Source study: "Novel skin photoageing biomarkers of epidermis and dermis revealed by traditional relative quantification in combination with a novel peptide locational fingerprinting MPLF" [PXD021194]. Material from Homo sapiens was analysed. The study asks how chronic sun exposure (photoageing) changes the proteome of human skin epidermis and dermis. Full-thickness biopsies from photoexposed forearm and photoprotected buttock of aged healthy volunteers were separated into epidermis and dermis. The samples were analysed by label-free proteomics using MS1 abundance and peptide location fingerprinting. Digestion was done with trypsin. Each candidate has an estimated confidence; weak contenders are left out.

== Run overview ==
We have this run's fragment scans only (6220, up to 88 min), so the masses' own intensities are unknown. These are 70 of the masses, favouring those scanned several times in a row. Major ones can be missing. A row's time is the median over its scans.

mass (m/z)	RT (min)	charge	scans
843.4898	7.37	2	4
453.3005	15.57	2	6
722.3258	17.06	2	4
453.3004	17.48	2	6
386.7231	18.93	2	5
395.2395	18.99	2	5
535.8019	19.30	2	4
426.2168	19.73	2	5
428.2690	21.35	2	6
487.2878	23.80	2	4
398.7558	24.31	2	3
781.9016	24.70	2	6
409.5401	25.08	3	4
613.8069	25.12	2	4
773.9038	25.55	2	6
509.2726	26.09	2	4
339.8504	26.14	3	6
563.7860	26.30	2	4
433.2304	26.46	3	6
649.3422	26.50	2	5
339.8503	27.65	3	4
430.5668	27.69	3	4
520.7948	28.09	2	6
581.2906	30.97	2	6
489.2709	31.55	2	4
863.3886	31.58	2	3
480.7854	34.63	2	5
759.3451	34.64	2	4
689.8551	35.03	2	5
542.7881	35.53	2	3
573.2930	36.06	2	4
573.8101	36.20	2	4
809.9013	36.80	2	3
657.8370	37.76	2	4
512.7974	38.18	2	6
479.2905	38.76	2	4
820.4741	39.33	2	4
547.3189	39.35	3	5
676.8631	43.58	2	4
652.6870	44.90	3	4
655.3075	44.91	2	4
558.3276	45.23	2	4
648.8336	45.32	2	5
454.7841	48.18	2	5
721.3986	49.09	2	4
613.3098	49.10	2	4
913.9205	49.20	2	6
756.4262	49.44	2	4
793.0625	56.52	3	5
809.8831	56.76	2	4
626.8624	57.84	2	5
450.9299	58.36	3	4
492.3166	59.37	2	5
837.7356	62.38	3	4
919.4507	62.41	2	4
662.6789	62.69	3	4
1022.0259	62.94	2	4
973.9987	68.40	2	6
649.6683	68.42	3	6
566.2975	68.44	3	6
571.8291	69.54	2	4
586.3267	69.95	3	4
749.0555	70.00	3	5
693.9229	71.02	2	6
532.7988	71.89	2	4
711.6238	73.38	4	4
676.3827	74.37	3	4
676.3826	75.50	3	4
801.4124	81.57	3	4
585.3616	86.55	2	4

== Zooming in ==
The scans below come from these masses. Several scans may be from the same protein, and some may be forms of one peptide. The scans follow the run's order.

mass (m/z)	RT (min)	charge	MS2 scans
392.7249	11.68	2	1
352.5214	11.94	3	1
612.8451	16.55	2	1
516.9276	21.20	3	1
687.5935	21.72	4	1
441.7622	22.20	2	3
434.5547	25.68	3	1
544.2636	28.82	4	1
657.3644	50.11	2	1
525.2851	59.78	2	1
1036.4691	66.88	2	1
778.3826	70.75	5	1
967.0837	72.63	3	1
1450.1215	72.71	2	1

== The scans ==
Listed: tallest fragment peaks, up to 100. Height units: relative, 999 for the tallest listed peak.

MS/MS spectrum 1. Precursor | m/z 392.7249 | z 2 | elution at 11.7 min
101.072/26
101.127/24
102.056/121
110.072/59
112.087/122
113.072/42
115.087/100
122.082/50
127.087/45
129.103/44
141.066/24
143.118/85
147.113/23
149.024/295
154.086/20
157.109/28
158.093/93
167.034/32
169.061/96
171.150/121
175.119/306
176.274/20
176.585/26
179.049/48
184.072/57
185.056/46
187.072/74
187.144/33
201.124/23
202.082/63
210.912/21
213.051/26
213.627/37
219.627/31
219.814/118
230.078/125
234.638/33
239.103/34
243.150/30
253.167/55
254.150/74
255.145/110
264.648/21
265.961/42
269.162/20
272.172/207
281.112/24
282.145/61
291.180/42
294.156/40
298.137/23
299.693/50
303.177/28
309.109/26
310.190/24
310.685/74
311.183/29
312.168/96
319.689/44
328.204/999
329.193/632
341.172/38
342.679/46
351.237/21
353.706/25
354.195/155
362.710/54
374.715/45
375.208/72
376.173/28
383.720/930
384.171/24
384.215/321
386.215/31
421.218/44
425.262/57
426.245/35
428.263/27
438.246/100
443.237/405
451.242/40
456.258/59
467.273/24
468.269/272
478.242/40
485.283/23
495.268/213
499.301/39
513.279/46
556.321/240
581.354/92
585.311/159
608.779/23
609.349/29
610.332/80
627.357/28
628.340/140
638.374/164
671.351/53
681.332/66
Rank 1: EGLRGPR 90%; alternatively TRAPSPR 5%
More than one sequence is compatible with the scan.
Labelled peaks (first sequence):
a(1)	102.056
Imm-R-NH3	112.087
y(1)-H2O	157.109
y(1)-NH3	158.093
b(2)-H2O	169.061
y(1)	175.119
b(2)	187.072
b(4)-H2O^2+	219.627
y(4)-NH3^2+	234.638
y(4)^2+	243.150
y(2)-NH3	255.145
y(2)	272.172
b(3)-H2O	282.145
y(5)-NH3^2+	291.180
y(5)^2+	299.693
y(3)-H2O	311.183
y(3)-NH3	312.168
y(6)-NH3^2+	319.689
y(6)^2+	328.204
y(3)	329.193
parent-H2O^2+	383.720
parent-NH3^2+	384.215
a(4)	428.263
b(4)-H2O	438.246
b(4)	456.258
y(4)-NH3	468.269
a(5)	485.283
b(5)-H2O	495.268
b(5)	513.279
y(5)-NH3	581.354
b(6)	610.332
y(6)-NH3	638.374

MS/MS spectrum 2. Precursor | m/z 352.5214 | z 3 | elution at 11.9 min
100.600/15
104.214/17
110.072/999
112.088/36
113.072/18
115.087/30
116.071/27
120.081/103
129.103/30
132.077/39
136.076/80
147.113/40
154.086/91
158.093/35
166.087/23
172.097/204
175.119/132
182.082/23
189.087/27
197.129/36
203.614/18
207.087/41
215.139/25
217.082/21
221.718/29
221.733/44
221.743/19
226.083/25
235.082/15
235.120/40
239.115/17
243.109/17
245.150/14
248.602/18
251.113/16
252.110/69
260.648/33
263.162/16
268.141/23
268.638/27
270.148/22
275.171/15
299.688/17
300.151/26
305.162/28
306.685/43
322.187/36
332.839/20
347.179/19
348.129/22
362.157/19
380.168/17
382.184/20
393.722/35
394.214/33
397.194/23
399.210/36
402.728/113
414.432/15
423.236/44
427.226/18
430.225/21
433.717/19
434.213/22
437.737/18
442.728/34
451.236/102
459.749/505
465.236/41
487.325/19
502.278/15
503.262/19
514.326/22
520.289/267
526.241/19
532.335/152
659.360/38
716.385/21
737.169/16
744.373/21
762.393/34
Rank 1: HNQRPTFR 99%
Labelled peaks:
Imm-H	110.072
Imm-R-NH3	112.088
Imm-F	120.081
y(1)-NH3	158.093
y(1)	175.119
b(2)-NH3	235.082
int(NQ)	243.109
b(2)	252.110
y(4)^2+	260.648
b(4)^2+	268.638
y(2)-NH3	305.162
y(2)	322.187
b(3)-H2O	362.157
b(3)	380.168
y(6)-H2O^2+	393.722
y(6)-NH3^2+	394.214
int(NQR)	399.210
y(6)^2+	402.728
y(3)	423.236
y(7)-NH3^2+	451.236
y(7)^2+	459.749
y(4)-H2O	502.278
y(4)-NH3	503.262
y(4)	520.289
y(5)-NH3	659.360

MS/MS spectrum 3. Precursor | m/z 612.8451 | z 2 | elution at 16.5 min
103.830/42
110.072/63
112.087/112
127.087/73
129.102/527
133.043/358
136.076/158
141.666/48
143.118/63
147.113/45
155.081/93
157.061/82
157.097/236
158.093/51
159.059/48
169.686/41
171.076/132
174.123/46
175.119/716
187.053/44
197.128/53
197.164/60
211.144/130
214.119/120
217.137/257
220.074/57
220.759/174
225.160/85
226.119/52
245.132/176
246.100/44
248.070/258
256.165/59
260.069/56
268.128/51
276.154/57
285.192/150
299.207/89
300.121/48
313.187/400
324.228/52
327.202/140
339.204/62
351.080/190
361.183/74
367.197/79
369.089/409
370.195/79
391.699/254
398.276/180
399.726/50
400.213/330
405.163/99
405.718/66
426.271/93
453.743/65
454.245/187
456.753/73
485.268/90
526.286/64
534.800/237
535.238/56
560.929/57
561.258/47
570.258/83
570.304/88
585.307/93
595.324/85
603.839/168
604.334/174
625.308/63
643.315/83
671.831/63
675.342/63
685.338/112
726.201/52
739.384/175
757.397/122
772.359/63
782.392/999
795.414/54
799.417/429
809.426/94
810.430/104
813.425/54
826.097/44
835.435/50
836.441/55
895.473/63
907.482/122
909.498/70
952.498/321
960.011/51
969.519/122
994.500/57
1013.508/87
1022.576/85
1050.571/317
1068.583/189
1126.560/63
Rank 1: GVVGLPGQRGER 99%
Labelled peaks:
Imm-R-NH3	112.087
int(PG-CO)	127.087
a(2)	129.102
int(PG)	155.081
b(2)	157.097
y(1)-NH3	158.093
y(1)	175.119
int(LP)	211.144
b(3)	256.165
a(4)	285.192
b(4)	313.187
y(3)	361.183
y(7)-NH3^2+	391.699
a(5)	398.276
y(7)^2+	400.213
b(5)	426.271
y(8)^2+	456.753
y(9)^2+	485.268
y(10)-NH3^2+	526.286
y(10)^2+	534.800
parent-H2O^2+	603.839
parent-NH3^2+	604.334
int(PGQRGE)	625.308
y(6)-NH3	685.338
y(7)-NH3	782.392
y(7)	799.417
y(8)-NH3	895.473
y(9)-NH3	952.498
y(9)	969.519
a(11)	1022.576
b(11)	1050.571
y(10)	1068.583

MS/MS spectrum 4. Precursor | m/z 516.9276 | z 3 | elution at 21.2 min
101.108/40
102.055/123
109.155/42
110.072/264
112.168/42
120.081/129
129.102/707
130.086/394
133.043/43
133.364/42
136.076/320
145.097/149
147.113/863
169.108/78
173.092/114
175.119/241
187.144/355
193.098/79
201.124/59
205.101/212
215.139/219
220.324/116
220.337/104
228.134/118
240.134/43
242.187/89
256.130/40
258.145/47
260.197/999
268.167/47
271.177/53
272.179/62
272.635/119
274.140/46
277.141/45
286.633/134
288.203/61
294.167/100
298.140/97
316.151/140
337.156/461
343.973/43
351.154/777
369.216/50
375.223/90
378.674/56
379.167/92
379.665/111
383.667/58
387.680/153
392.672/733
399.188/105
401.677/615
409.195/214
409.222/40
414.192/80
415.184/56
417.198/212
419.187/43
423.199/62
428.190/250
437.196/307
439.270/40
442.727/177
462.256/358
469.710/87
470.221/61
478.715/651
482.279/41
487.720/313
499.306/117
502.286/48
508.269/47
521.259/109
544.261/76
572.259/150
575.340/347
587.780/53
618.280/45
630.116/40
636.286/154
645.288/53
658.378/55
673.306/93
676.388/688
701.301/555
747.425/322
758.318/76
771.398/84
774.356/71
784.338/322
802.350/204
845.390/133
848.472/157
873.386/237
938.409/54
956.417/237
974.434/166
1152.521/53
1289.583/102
Rank 1: HRDYETATLSDIK 99%
Labelled peaks:
Imm-K	101.108
Imm-E	102.055
Imm-H	110.072
y(1)-H2O	129.102
y(1)-NH3	130.086
Imm-Y	136.076
int(TA-CO)	145.097
y(1)	147.113
int(TA)	173.092
int(TL-CO)	187.144
int(LS)	201.124
b(3)^2+	205.101
int(TL)	215.139
y(2)-H2O	242.187
int(TAT-H2O)	256.130
y(2)	260.197
int(TAT)	274.140
b(2)-NH3	277.141
b(4)^2+	286.633
b(2)	294.167
int(LSD-H2O)	298.140
int(LSD)	316.151
b(5)^2+	351.154
y(3)	375.223
b(6)-H2O^2+	392.672
b(6)^2+	401.677
b(3)	409.195
int(TLSD)	417.198
b(7)-H2O^2+	428.190
b(7)^2+	437.196
y(4)	462.256
b(8)-H2O^2+	478.715
b(8)^2+	487.720
b(9)^2+	544.261
b(4)	572.259
y(5)	575.340
b(10)^2+	587.780
b(11)-H2O^2+	636.286
b(11)^2+	645.288
y(6)-H2O	658.378
a(5)	673.306
y(6)	676.388
b(5)	701.301
y(7)	747.425
a(6)	774.356
b(6)-H2O	784.338
b(6)	802.350
a(7)	845.390
y(8)	848.472
b(7)	873.386
b(8)-H2O	956.417
b(8)	974.434
b(11)	1289.583

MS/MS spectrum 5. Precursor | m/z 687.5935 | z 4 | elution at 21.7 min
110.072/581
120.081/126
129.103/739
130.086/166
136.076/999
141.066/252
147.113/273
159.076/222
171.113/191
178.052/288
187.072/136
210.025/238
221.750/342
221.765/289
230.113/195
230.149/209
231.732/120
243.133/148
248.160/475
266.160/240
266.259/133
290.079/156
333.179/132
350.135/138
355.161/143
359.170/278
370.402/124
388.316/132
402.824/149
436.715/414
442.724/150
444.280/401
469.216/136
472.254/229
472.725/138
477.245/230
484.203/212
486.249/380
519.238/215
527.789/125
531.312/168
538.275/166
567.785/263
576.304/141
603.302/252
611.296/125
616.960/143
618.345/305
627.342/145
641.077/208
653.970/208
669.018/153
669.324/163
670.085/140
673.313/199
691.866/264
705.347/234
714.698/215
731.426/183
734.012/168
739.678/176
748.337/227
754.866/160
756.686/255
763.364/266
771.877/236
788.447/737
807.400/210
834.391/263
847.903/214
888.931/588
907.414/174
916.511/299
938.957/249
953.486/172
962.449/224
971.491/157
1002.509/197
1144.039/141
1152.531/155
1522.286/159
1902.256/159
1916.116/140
Rank 1: ADYEKHKVYAC[Carbamidomethyl]EVTHQGLSSPVTK 99%
Labelled peaks:
Imm-H	110.072
y(1)-H2O	129.103
y(1)-NH3	130.086
Imm-Y	136.076
y(1)	147.113
a(2)	159.076
int(GL)	171.113
b(2)	187.072
y(2)-H2O	230.149
y(2)	248.160
y(5)^2+	266.160
int(C[Carbamidomethyl]E)	290.079
b(3)	350.135
b(7)^2+	436.715
y(4)	444.280
b(8)-H2O^2+	477.245
b(8)^2+	486.249
y(5)	531.312
b(9)^2+	567.785
b(10)^2+	603.302
b(15)^3+	611.296
y(6)	618.345
y(12)^2+	627.342
y(22)^4+	641.077
b(16)^3+	653.970
y(13)^2+	691.866
y(7)	731.426
b(19)^3+	739.678
y(14)-NH3^2+	763.364
y(14)^2+	771.877
y(8)	788.447
y(15)^2+	807.400
b(14)^2+	847.903
y(16)^2+	888.931
b(15)-H2O^2+	907.414
y(9)	916.511
b(8)-H2O	953.486
b(8)	971.491
y(18)^2+	1002.509
b(20)-NH3^2+	1144.039
b(20)^2+	1152.531

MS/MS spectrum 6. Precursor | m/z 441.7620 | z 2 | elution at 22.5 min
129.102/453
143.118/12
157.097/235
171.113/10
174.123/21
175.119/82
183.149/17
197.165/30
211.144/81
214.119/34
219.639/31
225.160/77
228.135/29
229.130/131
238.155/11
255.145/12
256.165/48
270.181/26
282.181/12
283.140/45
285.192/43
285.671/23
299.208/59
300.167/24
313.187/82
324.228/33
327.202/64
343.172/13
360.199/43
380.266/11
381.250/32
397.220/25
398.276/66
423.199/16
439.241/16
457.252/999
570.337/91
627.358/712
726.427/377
Relative to scan 3, this peptide measures about 342.17 Da lighter. Shared peaks include scan 3's b(2), b(3), b(4) and y(1). Shifted by that mass, divided by the ion's charge: that scan's y(7) to 457.252 (y(4) here), y(7)^2+ to 229.130 (y(4)^2+ here), y(8)^2+ to 285.671 (y(5)^2+ here), y(9) to 627.358 (y(6) here), y(10) to 726.427 (y(7) here).
Rank 1: GVVGLPGQR 99%
Labelled peaks:
a(2)	129.102
int(GL-CO)	143.118
b(2)	157.097
int(GL)	171.113
y(1)	175.119
int(LP-CO)	183.149
int(LP)	211.144
y(4)^2+	229.130
b(3)-H2O	238.155
b(3)	256.165
int(VGL)	270.181
int(PGQ)	283.140
a(4)	285.192
y(5)^2+	285.671
b(4)	313.187
y(3)-NH3	343.172
y(3)	360.199
y(4)-H2O	439.241
y(4)	457.252
y(5)	570.337
y(6)	627.358
y(7)	726.427

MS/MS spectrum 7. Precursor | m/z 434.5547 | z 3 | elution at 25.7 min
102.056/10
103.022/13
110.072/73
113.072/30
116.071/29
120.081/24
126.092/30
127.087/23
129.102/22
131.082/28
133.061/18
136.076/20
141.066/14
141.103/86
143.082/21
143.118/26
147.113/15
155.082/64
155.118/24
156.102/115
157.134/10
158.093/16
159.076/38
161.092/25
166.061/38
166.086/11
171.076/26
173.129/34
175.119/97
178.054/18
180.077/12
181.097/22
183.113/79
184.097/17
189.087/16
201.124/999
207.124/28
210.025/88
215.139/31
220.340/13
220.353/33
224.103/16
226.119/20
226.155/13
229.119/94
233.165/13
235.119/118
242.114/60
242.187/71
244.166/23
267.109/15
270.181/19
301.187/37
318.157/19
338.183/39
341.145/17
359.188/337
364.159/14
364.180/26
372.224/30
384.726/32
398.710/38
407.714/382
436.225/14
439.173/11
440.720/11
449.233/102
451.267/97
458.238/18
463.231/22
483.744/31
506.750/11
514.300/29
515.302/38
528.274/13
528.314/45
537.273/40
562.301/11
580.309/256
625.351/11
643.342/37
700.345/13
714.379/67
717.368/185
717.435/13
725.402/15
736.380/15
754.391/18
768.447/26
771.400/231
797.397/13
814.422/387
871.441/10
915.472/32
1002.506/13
Rank 1: DIASTPHELYR 99%
Labelled peaks:
Imm-E	102.056
Imm-H	110.072
int(AS-CO)	131.082
Imm-Y	136.076
int(AS-H2O)	141.066
y(1)-NH3	158.093
int(AS)	159.076
int(ST-CO)	161.092
int(ST-H2O)	171.076
y(1)	175.119
int(ST)	189.087
a(2)	201.124
int(PH-CO)	207.124
b(2)	229.119
int(PH)	235.119
int(HE)	267.109
y(2)	338.183
y(5)^2+	359.188
y(6)-H2O^2+	398.710
y(6)^2+	407.714
y(7)-H2O^2+	449.233
y(3)	451.267
y(7)^2+	458.238
y(9)^2+	537.273
y(4)-H2O	562.301
y(4)	580.309
y(5)-NH3	700.345
y(5)	717.368
y(6)-NH3	797.397
y(6)	814.422
y(7)	915.472
y(8)	1002.506

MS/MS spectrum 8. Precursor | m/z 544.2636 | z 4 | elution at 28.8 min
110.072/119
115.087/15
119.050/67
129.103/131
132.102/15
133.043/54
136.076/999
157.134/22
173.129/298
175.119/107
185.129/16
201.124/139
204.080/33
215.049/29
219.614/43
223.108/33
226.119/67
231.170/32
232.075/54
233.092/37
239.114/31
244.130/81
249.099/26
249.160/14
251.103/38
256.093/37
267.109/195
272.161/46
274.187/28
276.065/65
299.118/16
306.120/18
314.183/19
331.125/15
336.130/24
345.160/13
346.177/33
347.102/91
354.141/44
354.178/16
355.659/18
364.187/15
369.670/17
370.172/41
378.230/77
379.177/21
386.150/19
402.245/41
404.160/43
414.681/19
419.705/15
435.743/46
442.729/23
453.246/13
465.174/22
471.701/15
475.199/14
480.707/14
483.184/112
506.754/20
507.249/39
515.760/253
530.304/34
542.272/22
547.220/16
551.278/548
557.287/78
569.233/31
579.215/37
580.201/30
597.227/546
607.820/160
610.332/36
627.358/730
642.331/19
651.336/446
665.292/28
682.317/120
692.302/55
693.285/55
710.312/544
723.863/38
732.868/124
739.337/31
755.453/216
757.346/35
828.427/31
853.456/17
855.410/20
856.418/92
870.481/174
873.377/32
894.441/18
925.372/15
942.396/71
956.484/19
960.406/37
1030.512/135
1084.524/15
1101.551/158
Rank 1: HESENLYSIAC[Carbamidomethyl]DKPQQVR 99%
Labelled peaks:
Imm-H	110.072
Imm-C(cam)	133.043
Imm-Y	136.076
int(IA-CO)	157.134
int(SI-CO)	173.129
y(1)	175.119
int(IA)	185.129
int(SI)	201.124
int(AC[Carbamidomethyl]-CO)	204.080
int(YS-CO)	223.108
int(PQ)	226.119
int(AC[Carbamidomethyl])	232.075
b(4)-H2O^2+	233.092
a(2)	239.114
int(DK)	244.130
b(2)-H2O	249.099
int(YS)	251.103
b(2)	267.109
int(SIA)	272.161
y(2)	274.187
int(C[Carbamidomethyl]D)	276.065
b(5)^2+	299.118
y(5)^2+	314.183
int(SEN)	331.125
b(3)-H2O	336.130
int(IAC[Carbamidomethyl])	345.160
int(LYS-H2O)	346.177
int(AC[Carbamidomethyl]D)	347.102
b(3)	354.141
int(PQQ)	354.178
b(6)^2+	355.659
int(LYS)	364.187
y(6)^2+	378.230
y(3)	402.245
int(C[Carbamidomethyl]DK)	404.160
y(7)^2+	435.743
int(PQQV)	453.246
b(4)-H2O	465.174
b(8)-H2O^2+	471.701
int(AC[Carbamidomethyl]DK)	475.199
b(8)^2+	480.707
b(4)	483.184
y(8)-H2O^2+	506.754
y(8)-NH3^2+	507.249
y(8)^2+	515.760
y(4)	530.304
y(9)-H2O^2+	542.272
y(9)^2+	551.278
a(5)	569.233
b(5)-H2O	579.215
b(5)-NH3	580.201
b(5)	597.227
y(10)^2+	607.820
y(5)-NH3	610.332
y(5)	627.358
y(11)-H2O^2+	642.331
y(11)^2+	651.336
a(6)	682.317
b(6)-H2O	692.302
b(6)-NH3	693.285
b(6)	710.312
y(12)-H2O^2+	723.863
y(12)^2+	732.868
y(6)	755.453
y(7)-NH3	853.456
y(7)	870.481
b(7)	873.377
b(8)-H2O	942.396
b(8)	960.406
y(8)	1030.512
y(9)-NH3	1084.524
y(9)	1101.551

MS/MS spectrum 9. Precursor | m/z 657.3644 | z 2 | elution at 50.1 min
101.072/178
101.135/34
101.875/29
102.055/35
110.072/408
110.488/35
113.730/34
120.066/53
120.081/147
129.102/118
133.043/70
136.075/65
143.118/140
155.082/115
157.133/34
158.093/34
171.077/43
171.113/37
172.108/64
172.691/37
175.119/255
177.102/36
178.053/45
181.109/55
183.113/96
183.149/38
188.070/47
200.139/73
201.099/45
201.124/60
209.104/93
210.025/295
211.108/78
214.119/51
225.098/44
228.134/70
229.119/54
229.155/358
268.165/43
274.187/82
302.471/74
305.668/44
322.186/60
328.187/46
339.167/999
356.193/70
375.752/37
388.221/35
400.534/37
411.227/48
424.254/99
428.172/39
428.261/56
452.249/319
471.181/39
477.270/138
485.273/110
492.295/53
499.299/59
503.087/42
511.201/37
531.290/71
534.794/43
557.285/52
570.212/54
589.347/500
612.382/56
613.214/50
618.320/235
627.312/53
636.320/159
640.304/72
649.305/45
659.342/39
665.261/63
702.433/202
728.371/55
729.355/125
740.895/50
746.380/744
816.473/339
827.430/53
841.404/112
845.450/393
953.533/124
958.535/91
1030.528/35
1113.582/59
Rank 1: QVQLVQSGAEVR 99%
Labelled peaks:
a(1)	101.072
Imm-E	102.055
y(1)-NH3	158.093
y(1)	175.119
a(2)	200.139
b(2)-NH3	211.108
b(2)	228.134
y(2)	274.187
b(3)-NH3	339.167
b(3)	356.193
b(4)-NH3	452.249
y(5)	531.290
y(10)-H2O^2+	534.794
y(6)	618.320
y(7)-H2O	728.371
y(7)-NH3	729.355
y(7)	746.380
y(8)-H2O	827.430
y(8)	845.450
y(9)	958.535

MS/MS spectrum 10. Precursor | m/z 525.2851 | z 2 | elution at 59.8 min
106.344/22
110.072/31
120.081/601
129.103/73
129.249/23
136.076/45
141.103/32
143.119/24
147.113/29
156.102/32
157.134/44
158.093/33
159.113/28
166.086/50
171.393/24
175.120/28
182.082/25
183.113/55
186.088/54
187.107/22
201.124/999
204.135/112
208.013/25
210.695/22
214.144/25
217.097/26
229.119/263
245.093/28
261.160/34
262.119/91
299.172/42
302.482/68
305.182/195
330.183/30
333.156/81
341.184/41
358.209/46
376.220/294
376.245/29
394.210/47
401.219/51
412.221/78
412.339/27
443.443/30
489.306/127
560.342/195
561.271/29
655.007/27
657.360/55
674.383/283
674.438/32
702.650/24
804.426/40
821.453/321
Rank 1: DLFNAIATGK 99%
Labelled peaks:
Imm-F	120.081
y(1)-H2O	129.103
y(1)	147.113
int(NA-CO)	158.093
int(NA)	186.088
y(2)-NH3	187.107
a(2)	201.124
y(2)	204.135
b(2)	229.119
int(LF)	261.160
int(FN)	262.119
int(NAI)	299.172
y(3)	305.182
int(FNA)	333.156
y(4)-H2O	358.209
y(4)	376.220
y(5)	489.306
y(6)	560.342
b(5)	561.271
y(7)-NH3	657.360
y(7)	674.383
y(8)-NH3	804.426
y(8)	821.453

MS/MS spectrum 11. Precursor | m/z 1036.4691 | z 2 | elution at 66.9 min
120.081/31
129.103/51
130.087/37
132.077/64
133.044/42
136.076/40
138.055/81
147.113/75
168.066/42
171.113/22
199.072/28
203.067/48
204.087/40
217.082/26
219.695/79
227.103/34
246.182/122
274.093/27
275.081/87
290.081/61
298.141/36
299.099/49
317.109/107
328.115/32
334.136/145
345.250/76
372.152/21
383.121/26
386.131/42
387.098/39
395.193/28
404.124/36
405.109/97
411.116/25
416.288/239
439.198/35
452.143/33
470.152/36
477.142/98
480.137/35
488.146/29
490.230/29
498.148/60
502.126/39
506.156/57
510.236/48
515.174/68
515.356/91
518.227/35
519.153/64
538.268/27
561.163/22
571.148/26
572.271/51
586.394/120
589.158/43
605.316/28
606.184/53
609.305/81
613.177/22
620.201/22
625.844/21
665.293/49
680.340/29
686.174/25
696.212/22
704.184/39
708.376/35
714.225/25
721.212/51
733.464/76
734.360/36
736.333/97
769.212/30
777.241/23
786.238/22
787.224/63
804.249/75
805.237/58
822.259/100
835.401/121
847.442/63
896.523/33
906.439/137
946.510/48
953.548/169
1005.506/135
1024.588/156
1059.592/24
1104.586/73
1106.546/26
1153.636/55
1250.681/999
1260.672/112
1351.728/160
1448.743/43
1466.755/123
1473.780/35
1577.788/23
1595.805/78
Rank 1: DSC[Carbamidomethyl]NTALVLC[Carbamidomethyl]PFKDSGC[Carbamidomethyl]K 55%; alternatively DSNC[Carbamidomethyl]TALVLC[Carbamidomethyl]PFKDSGC[Carbamidomethyl]K 5%; alternatively something unlisted 40%
The peaks leave doubt about the order of one residue pair.
Labelled peaks (first sequence):
Imm-F	120.081
y(1)-H2O	129.103
y(1)-NH3	130.087
Imm-C(cam)	133.044
y(1)	147.113
b(2)	203.067
b(4)	477.142
b(5)-NH3	561.163
y(14)-H2O	1577.788
y(14)	1595.805
Probable co-eluting peptide: VENQENVSNLVIEDTELK, charge 2, m/z 1037.02; its peaks: y(5) 605.316, y(6) 734.360, y(7) 847.442, y(8) 946.510, y(9) 1059.592, y(11) 1260.672, y(13) 1473.780

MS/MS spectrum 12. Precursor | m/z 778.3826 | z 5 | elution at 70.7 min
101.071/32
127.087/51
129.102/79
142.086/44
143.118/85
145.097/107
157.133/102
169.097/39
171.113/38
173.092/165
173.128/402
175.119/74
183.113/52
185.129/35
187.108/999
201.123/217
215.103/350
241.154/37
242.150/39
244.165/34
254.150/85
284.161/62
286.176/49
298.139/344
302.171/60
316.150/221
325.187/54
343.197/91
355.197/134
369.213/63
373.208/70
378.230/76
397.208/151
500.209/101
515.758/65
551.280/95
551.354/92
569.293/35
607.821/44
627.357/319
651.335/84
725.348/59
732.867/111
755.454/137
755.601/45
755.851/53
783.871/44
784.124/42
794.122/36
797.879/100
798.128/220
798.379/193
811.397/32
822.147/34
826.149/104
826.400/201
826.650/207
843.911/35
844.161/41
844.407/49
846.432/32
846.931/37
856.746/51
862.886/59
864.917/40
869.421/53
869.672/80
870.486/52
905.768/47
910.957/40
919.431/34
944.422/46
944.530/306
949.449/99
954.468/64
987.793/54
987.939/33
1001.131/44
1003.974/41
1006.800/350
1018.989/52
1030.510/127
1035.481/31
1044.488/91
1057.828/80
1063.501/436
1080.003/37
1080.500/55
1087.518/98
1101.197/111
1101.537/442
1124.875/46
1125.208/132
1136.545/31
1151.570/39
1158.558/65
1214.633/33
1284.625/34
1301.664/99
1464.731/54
Relative to scan 8, this peptide measures about 1713.85 Da heavier. Shared peaks include scan 8's y(6)^2+, y(8), y(8)^2+, y(9), y(9)^2+, y(10)^2+, y(11)^2+ and y(12)^2+.
Rank 1: DVTVTAIGIGDMFHEKHESENLYSIAC[Carbamidomethyl]DKPQQVR 99%
Labelled peaks:
Imm-Q	101.071
int(IG-CO)	143.118
int(TA-CO)	145.097
int(AI-CO)	157.133
int(IG)	171.113
int(TA)	173.092
int(VT-CO)	173.128
y(1)	175.119
int(VT-H2O)	183.113
int(AI)	185.129
a(2)	187.108
int(VT)	201.123
b(2)	215.103
int(AIG)	242.150
int(TVT-H2O)	284.161
int(TAI)	286.176
b(3)-H2O	298.139
int(TVT)	302.171
b(3)	316.150
int(TAIG)	343.197
int(TVTA)	373.208
y(6)^2+	378.230
b(4)-H2O	397.208
y(8)^2+	515.758
y(9)^2+	551.280
b(6)-H2O	569.293
y(10)^2+	607.821
y(5)	627.357
y(11)^2+	651.335
y(18)^3+	725.348
y(12)^2+	732.867
y(6)	755.454
y(14)^2+	846.432
y(14)^2+ 13C	846.931
y(21)^3+	856.746
b(9)	870.486
y(22)^3+	905.768
y(15)^2+	910.957
y(23)^3+	949.449
y(16)^2+	954.468
y(24)^3+	987.793
b(27)^3+	1006.800
y(17)^2+	1018.989
y(8)	1030.510
y(26)^3+	1044.488
y(27)^3+	1063.501
y(18)^2+	1087.518
y(28)^3+	1101.197
y(9)	1101.537
y(29)^3+	1124.875
y(29)^3+ 13C	1125.208
y(19)^2+	1151.570
y(30)^3+	1158.558
y(10)	1214.633
y(21)^2+	1284.625
y(11)	1301.664
y(12)	1464.731

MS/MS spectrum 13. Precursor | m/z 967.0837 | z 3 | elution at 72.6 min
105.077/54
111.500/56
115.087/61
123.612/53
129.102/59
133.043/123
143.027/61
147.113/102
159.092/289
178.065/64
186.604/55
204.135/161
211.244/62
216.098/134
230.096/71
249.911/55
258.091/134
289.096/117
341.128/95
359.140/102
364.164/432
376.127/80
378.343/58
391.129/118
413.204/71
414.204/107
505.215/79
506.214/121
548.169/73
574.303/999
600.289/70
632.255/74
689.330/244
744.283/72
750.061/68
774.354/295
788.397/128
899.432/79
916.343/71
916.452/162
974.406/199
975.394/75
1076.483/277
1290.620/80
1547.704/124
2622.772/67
Rank 1: SQC[Carbamidomethyl]C[Carbamidomethyl]SSLGAAWGSPC[Carbamidomethyl]TLC[Carbamidomethyl]QVDPIC[Carbamidomethyl]GK 90%
Labelled peaks:
y(1)-H2O	129.102
Imm-C(cam)	133.043
y(1)	147.113
Imm-W	159.092
y(2)	204.135
b(2)	216.098
int(PC[Carbamidomethyl]-CO)	230.096
int(PC[Carbamidomethyl])	258.091
int(QC[Carbamidomethyl])	289.096
int(PC[Carbamidomethyl]T-H2O)	341.128
int(PC[Carbamidomethyl]T)	359.140
y(3)	364.164
b(3)	376.127
y(5)	574.303
int(PC[Carbamidomethyl]TLC[Carbamidomethyl])	632.255
y(6)	689.330
y(13)^2+	774.354
y(7)	788.397
y(8)-NH3	899.432
y(8)	916.452
y(9)	1076.483
y(11)	1290.620
y(13)	1547.704

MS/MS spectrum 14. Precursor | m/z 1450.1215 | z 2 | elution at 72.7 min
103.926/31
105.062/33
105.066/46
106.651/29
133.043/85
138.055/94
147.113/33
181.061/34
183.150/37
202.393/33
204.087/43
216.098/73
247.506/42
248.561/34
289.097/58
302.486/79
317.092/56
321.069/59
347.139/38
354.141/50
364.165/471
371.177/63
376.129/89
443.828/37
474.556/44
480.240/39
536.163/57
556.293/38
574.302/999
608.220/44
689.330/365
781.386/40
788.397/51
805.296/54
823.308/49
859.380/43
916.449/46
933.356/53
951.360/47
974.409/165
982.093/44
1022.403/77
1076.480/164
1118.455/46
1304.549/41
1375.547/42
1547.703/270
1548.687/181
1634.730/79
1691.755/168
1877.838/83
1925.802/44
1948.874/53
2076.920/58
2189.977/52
Same neutral mass as scan 13, at another charge and at about the same time. Recurring here: scan 13's y(1), y(3), y(5), y(6), y(7), y(8), y(9) and y(13).
Rank 1: SQC[Carbamidomethyl]C[Carbamidomethyl]SSLGAAWGSPC[Carbamidomethyl]TLC[Carbamidomethyl]QVDPIC[Carbamidomethyl]GK 99%
Labelled peaks:
Imm-C(cam)	133.043
y(1)	147.113
b(2)	216.098
int(QC[Carbamidomethyl])	289.097
int(C[Carbamidomethyl]C[Carbamidomethyl])	321.069
y(3)-NH3	347.139
y(3)	364.165
int(PIC[Carbamidomethyl])	371.177
b(3)	376.129
b(4)	536.163
y(5)	574.302
y(6)	689.330
y(7)	788.397
b(7)-H2O	805.296
b(7)	823.308
y(8)	916.449
b(9)-H2O	933.356
b(9)	951.360
b(10)	1022.403
y(9)	1076.480
y(13)	1547.703
y(14)	1634.730
y(15)	1691.755
y(16)	1877.838
y(17)	1948.874
y(19)	2076.920

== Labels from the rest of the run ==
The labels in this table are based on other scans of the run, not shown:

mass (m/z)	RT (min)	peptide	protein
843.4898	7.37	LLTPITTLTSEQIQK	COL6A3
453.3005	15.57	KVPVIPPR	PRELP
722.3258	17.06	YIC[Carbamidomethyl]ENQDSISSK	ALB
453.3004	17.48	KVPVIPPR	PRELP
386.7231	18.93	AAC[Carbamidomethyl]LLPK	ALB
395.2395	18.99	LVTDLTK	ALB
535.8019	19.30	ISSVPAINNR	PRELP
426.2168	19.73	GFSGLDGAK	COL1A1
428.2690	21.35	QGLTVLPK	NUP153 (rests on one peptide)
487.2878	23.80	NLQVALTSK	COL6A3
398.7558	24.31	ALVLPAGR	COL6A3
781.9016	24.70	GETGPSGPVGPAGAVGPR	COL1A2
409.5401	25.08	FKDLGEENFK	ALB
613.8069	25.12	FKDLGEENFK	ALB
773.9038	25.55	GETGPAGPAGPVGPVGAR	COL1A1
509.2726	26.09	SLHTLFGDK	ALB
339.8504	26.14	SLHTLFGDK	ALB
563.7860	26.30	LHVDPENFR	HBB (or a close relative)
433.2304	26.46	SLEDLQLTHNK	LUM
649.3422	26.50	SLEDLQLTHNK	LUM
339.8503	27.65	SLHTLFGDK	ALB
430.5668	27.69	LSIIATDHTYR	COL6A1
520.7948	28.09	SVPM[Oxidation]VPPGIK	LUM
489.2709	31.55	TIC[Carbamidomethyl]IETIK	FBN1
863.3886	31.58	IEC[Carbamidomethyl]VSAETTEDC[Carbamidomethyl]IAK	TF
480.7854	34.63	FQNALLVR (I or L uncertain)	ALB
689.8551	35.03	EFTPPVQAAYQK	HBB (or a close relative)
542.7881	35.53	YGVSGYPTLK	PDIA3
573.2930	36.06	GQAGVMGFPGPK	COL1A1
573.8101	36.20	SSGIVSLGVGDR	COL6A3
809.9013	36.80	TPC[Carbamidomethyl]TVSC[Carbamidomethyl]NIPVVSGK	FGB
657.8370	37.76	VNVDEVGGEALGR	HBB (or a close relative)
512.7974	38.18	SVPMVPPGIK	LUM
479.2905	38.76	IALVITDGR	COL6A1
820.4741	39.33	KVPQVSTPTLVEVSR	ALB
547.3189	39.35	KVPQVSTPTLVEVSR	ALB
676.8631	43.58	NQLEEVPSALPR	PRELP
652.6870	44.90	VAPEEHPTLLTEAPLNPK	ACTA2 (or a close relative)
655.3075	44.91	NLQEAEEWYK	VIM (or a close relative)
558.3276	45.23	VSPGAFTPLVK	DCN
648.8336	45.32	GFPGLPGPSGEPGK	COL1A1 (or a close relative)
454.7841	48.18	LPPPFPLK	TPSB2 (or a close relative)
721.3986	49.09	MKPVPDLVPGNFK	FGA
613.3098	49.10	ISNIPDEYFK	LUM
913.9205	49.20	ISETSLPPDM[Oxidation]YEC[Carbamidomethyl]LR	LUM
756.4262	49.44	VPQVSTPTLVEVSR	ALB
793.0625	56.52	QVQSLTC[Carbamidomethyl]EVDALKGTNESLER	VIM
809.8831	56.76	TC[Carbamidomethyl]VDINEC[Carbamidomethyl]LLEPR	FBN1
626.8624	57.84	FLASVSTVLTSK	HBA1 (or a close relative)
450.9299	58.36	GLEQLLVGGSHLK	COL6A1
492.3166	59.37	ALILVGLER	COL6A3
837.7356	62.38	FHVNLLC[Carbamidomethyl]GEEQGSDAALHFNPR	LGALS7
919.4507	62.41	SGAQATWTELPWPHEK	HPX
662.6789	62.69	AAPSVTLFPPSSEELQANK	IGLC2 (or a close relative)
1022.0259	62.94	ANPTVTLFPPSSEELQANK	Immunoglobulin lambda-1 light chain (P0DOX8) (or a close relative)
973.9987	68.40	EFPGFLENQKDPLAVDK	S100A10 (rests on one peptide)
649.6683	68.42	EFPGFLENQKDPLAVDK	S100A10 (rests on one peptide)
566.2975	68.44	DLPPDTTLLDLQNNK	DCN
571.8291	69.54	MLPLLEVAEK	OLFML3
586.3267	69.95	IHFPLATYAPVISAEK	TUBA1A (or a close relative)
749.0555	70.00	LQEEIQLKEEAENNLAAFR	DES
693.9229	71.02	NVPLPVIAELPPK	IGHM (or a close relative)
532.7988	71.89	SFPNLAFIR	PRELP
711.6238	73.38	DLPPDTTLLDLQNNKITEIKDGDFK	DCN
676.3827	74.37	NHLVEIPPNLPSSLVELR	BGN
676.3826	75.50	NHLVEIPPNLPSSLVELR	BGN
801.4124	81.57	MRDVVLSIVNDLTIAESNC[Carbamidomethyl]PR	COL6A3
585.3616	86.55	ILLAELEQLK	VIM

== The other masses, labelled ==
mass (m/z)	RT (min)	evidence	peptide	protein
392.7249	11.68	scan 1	EGLRGPR	COL1A2
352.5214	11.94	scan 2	HNQRPTFR	FLNA
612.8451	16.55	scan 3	GVVGLPGQRGER	COL1A1
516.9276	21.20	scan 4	HRDYETATLSDIK	ACTN4
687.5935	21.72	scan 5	ADYEKHKVYAC[Carbamidomethyl]EVTHQGLSSPVTK	IGKC (or a close relative)
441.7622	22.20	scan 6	GVVGLPGQR	COL1A1
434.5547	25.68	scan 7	DIASTPHELYR	COL6A2
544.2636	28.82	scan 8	HESENLYSIAC[Carbamidomethyl]DKPQQVR	COL6A2
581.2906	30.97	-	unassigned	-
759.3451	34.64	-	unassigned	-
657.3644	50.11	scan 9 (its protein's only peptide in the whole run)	QVQLVQSGAEVR	Immunoglobulin epsilon heavy chain (P0DOX4) (rests on one peptide)
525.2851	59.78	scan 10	DLFNAIATGK	CAT
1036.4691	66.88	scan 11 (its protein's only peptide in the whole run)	DSC[Carbamidomethyl]NTALVLC[Carbamidomethyl]PFKDSGC[Carbamidomethyl]K (uncertain)	TRAF4, if the peptide is right (rests on one peptide)
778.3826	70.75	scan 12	DVTVTAIGIGDMFHEKHESENLYSIAC[Carbamidomethyl]DKPQQVR	COL6A2
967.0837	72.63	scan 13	SQC[Carbamidomethyl]C[Carbamidomethyl]SSLGAAWGSPC[Carbamidomethyl]TLC[Carbamidomethyl]QVDPIC[Carbamidomethyl]GK	FBN1
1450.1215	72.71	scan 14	SQC[Carbamidomethyl]C[Carbamidomethyl]SSLGAAWGSPC[Carbamidomethyl]TLC[Carbamidomethyl]QVDPIC[Carbamidomethyl]GK	FBN1

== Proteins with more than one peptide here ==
- Scans 3 and 6: 2 peptides of Collagen alpha-1(I) chain (COL1A1, P02452). These scans cover residues 959-970 of its 1464 residues.
- Scans 7, 8 and 12: 3 peptides of Collagen alpha-2(VI) chain (COL6A2, P12110). These scans cover residues 203-213 and 751-784 of its 1019 residues.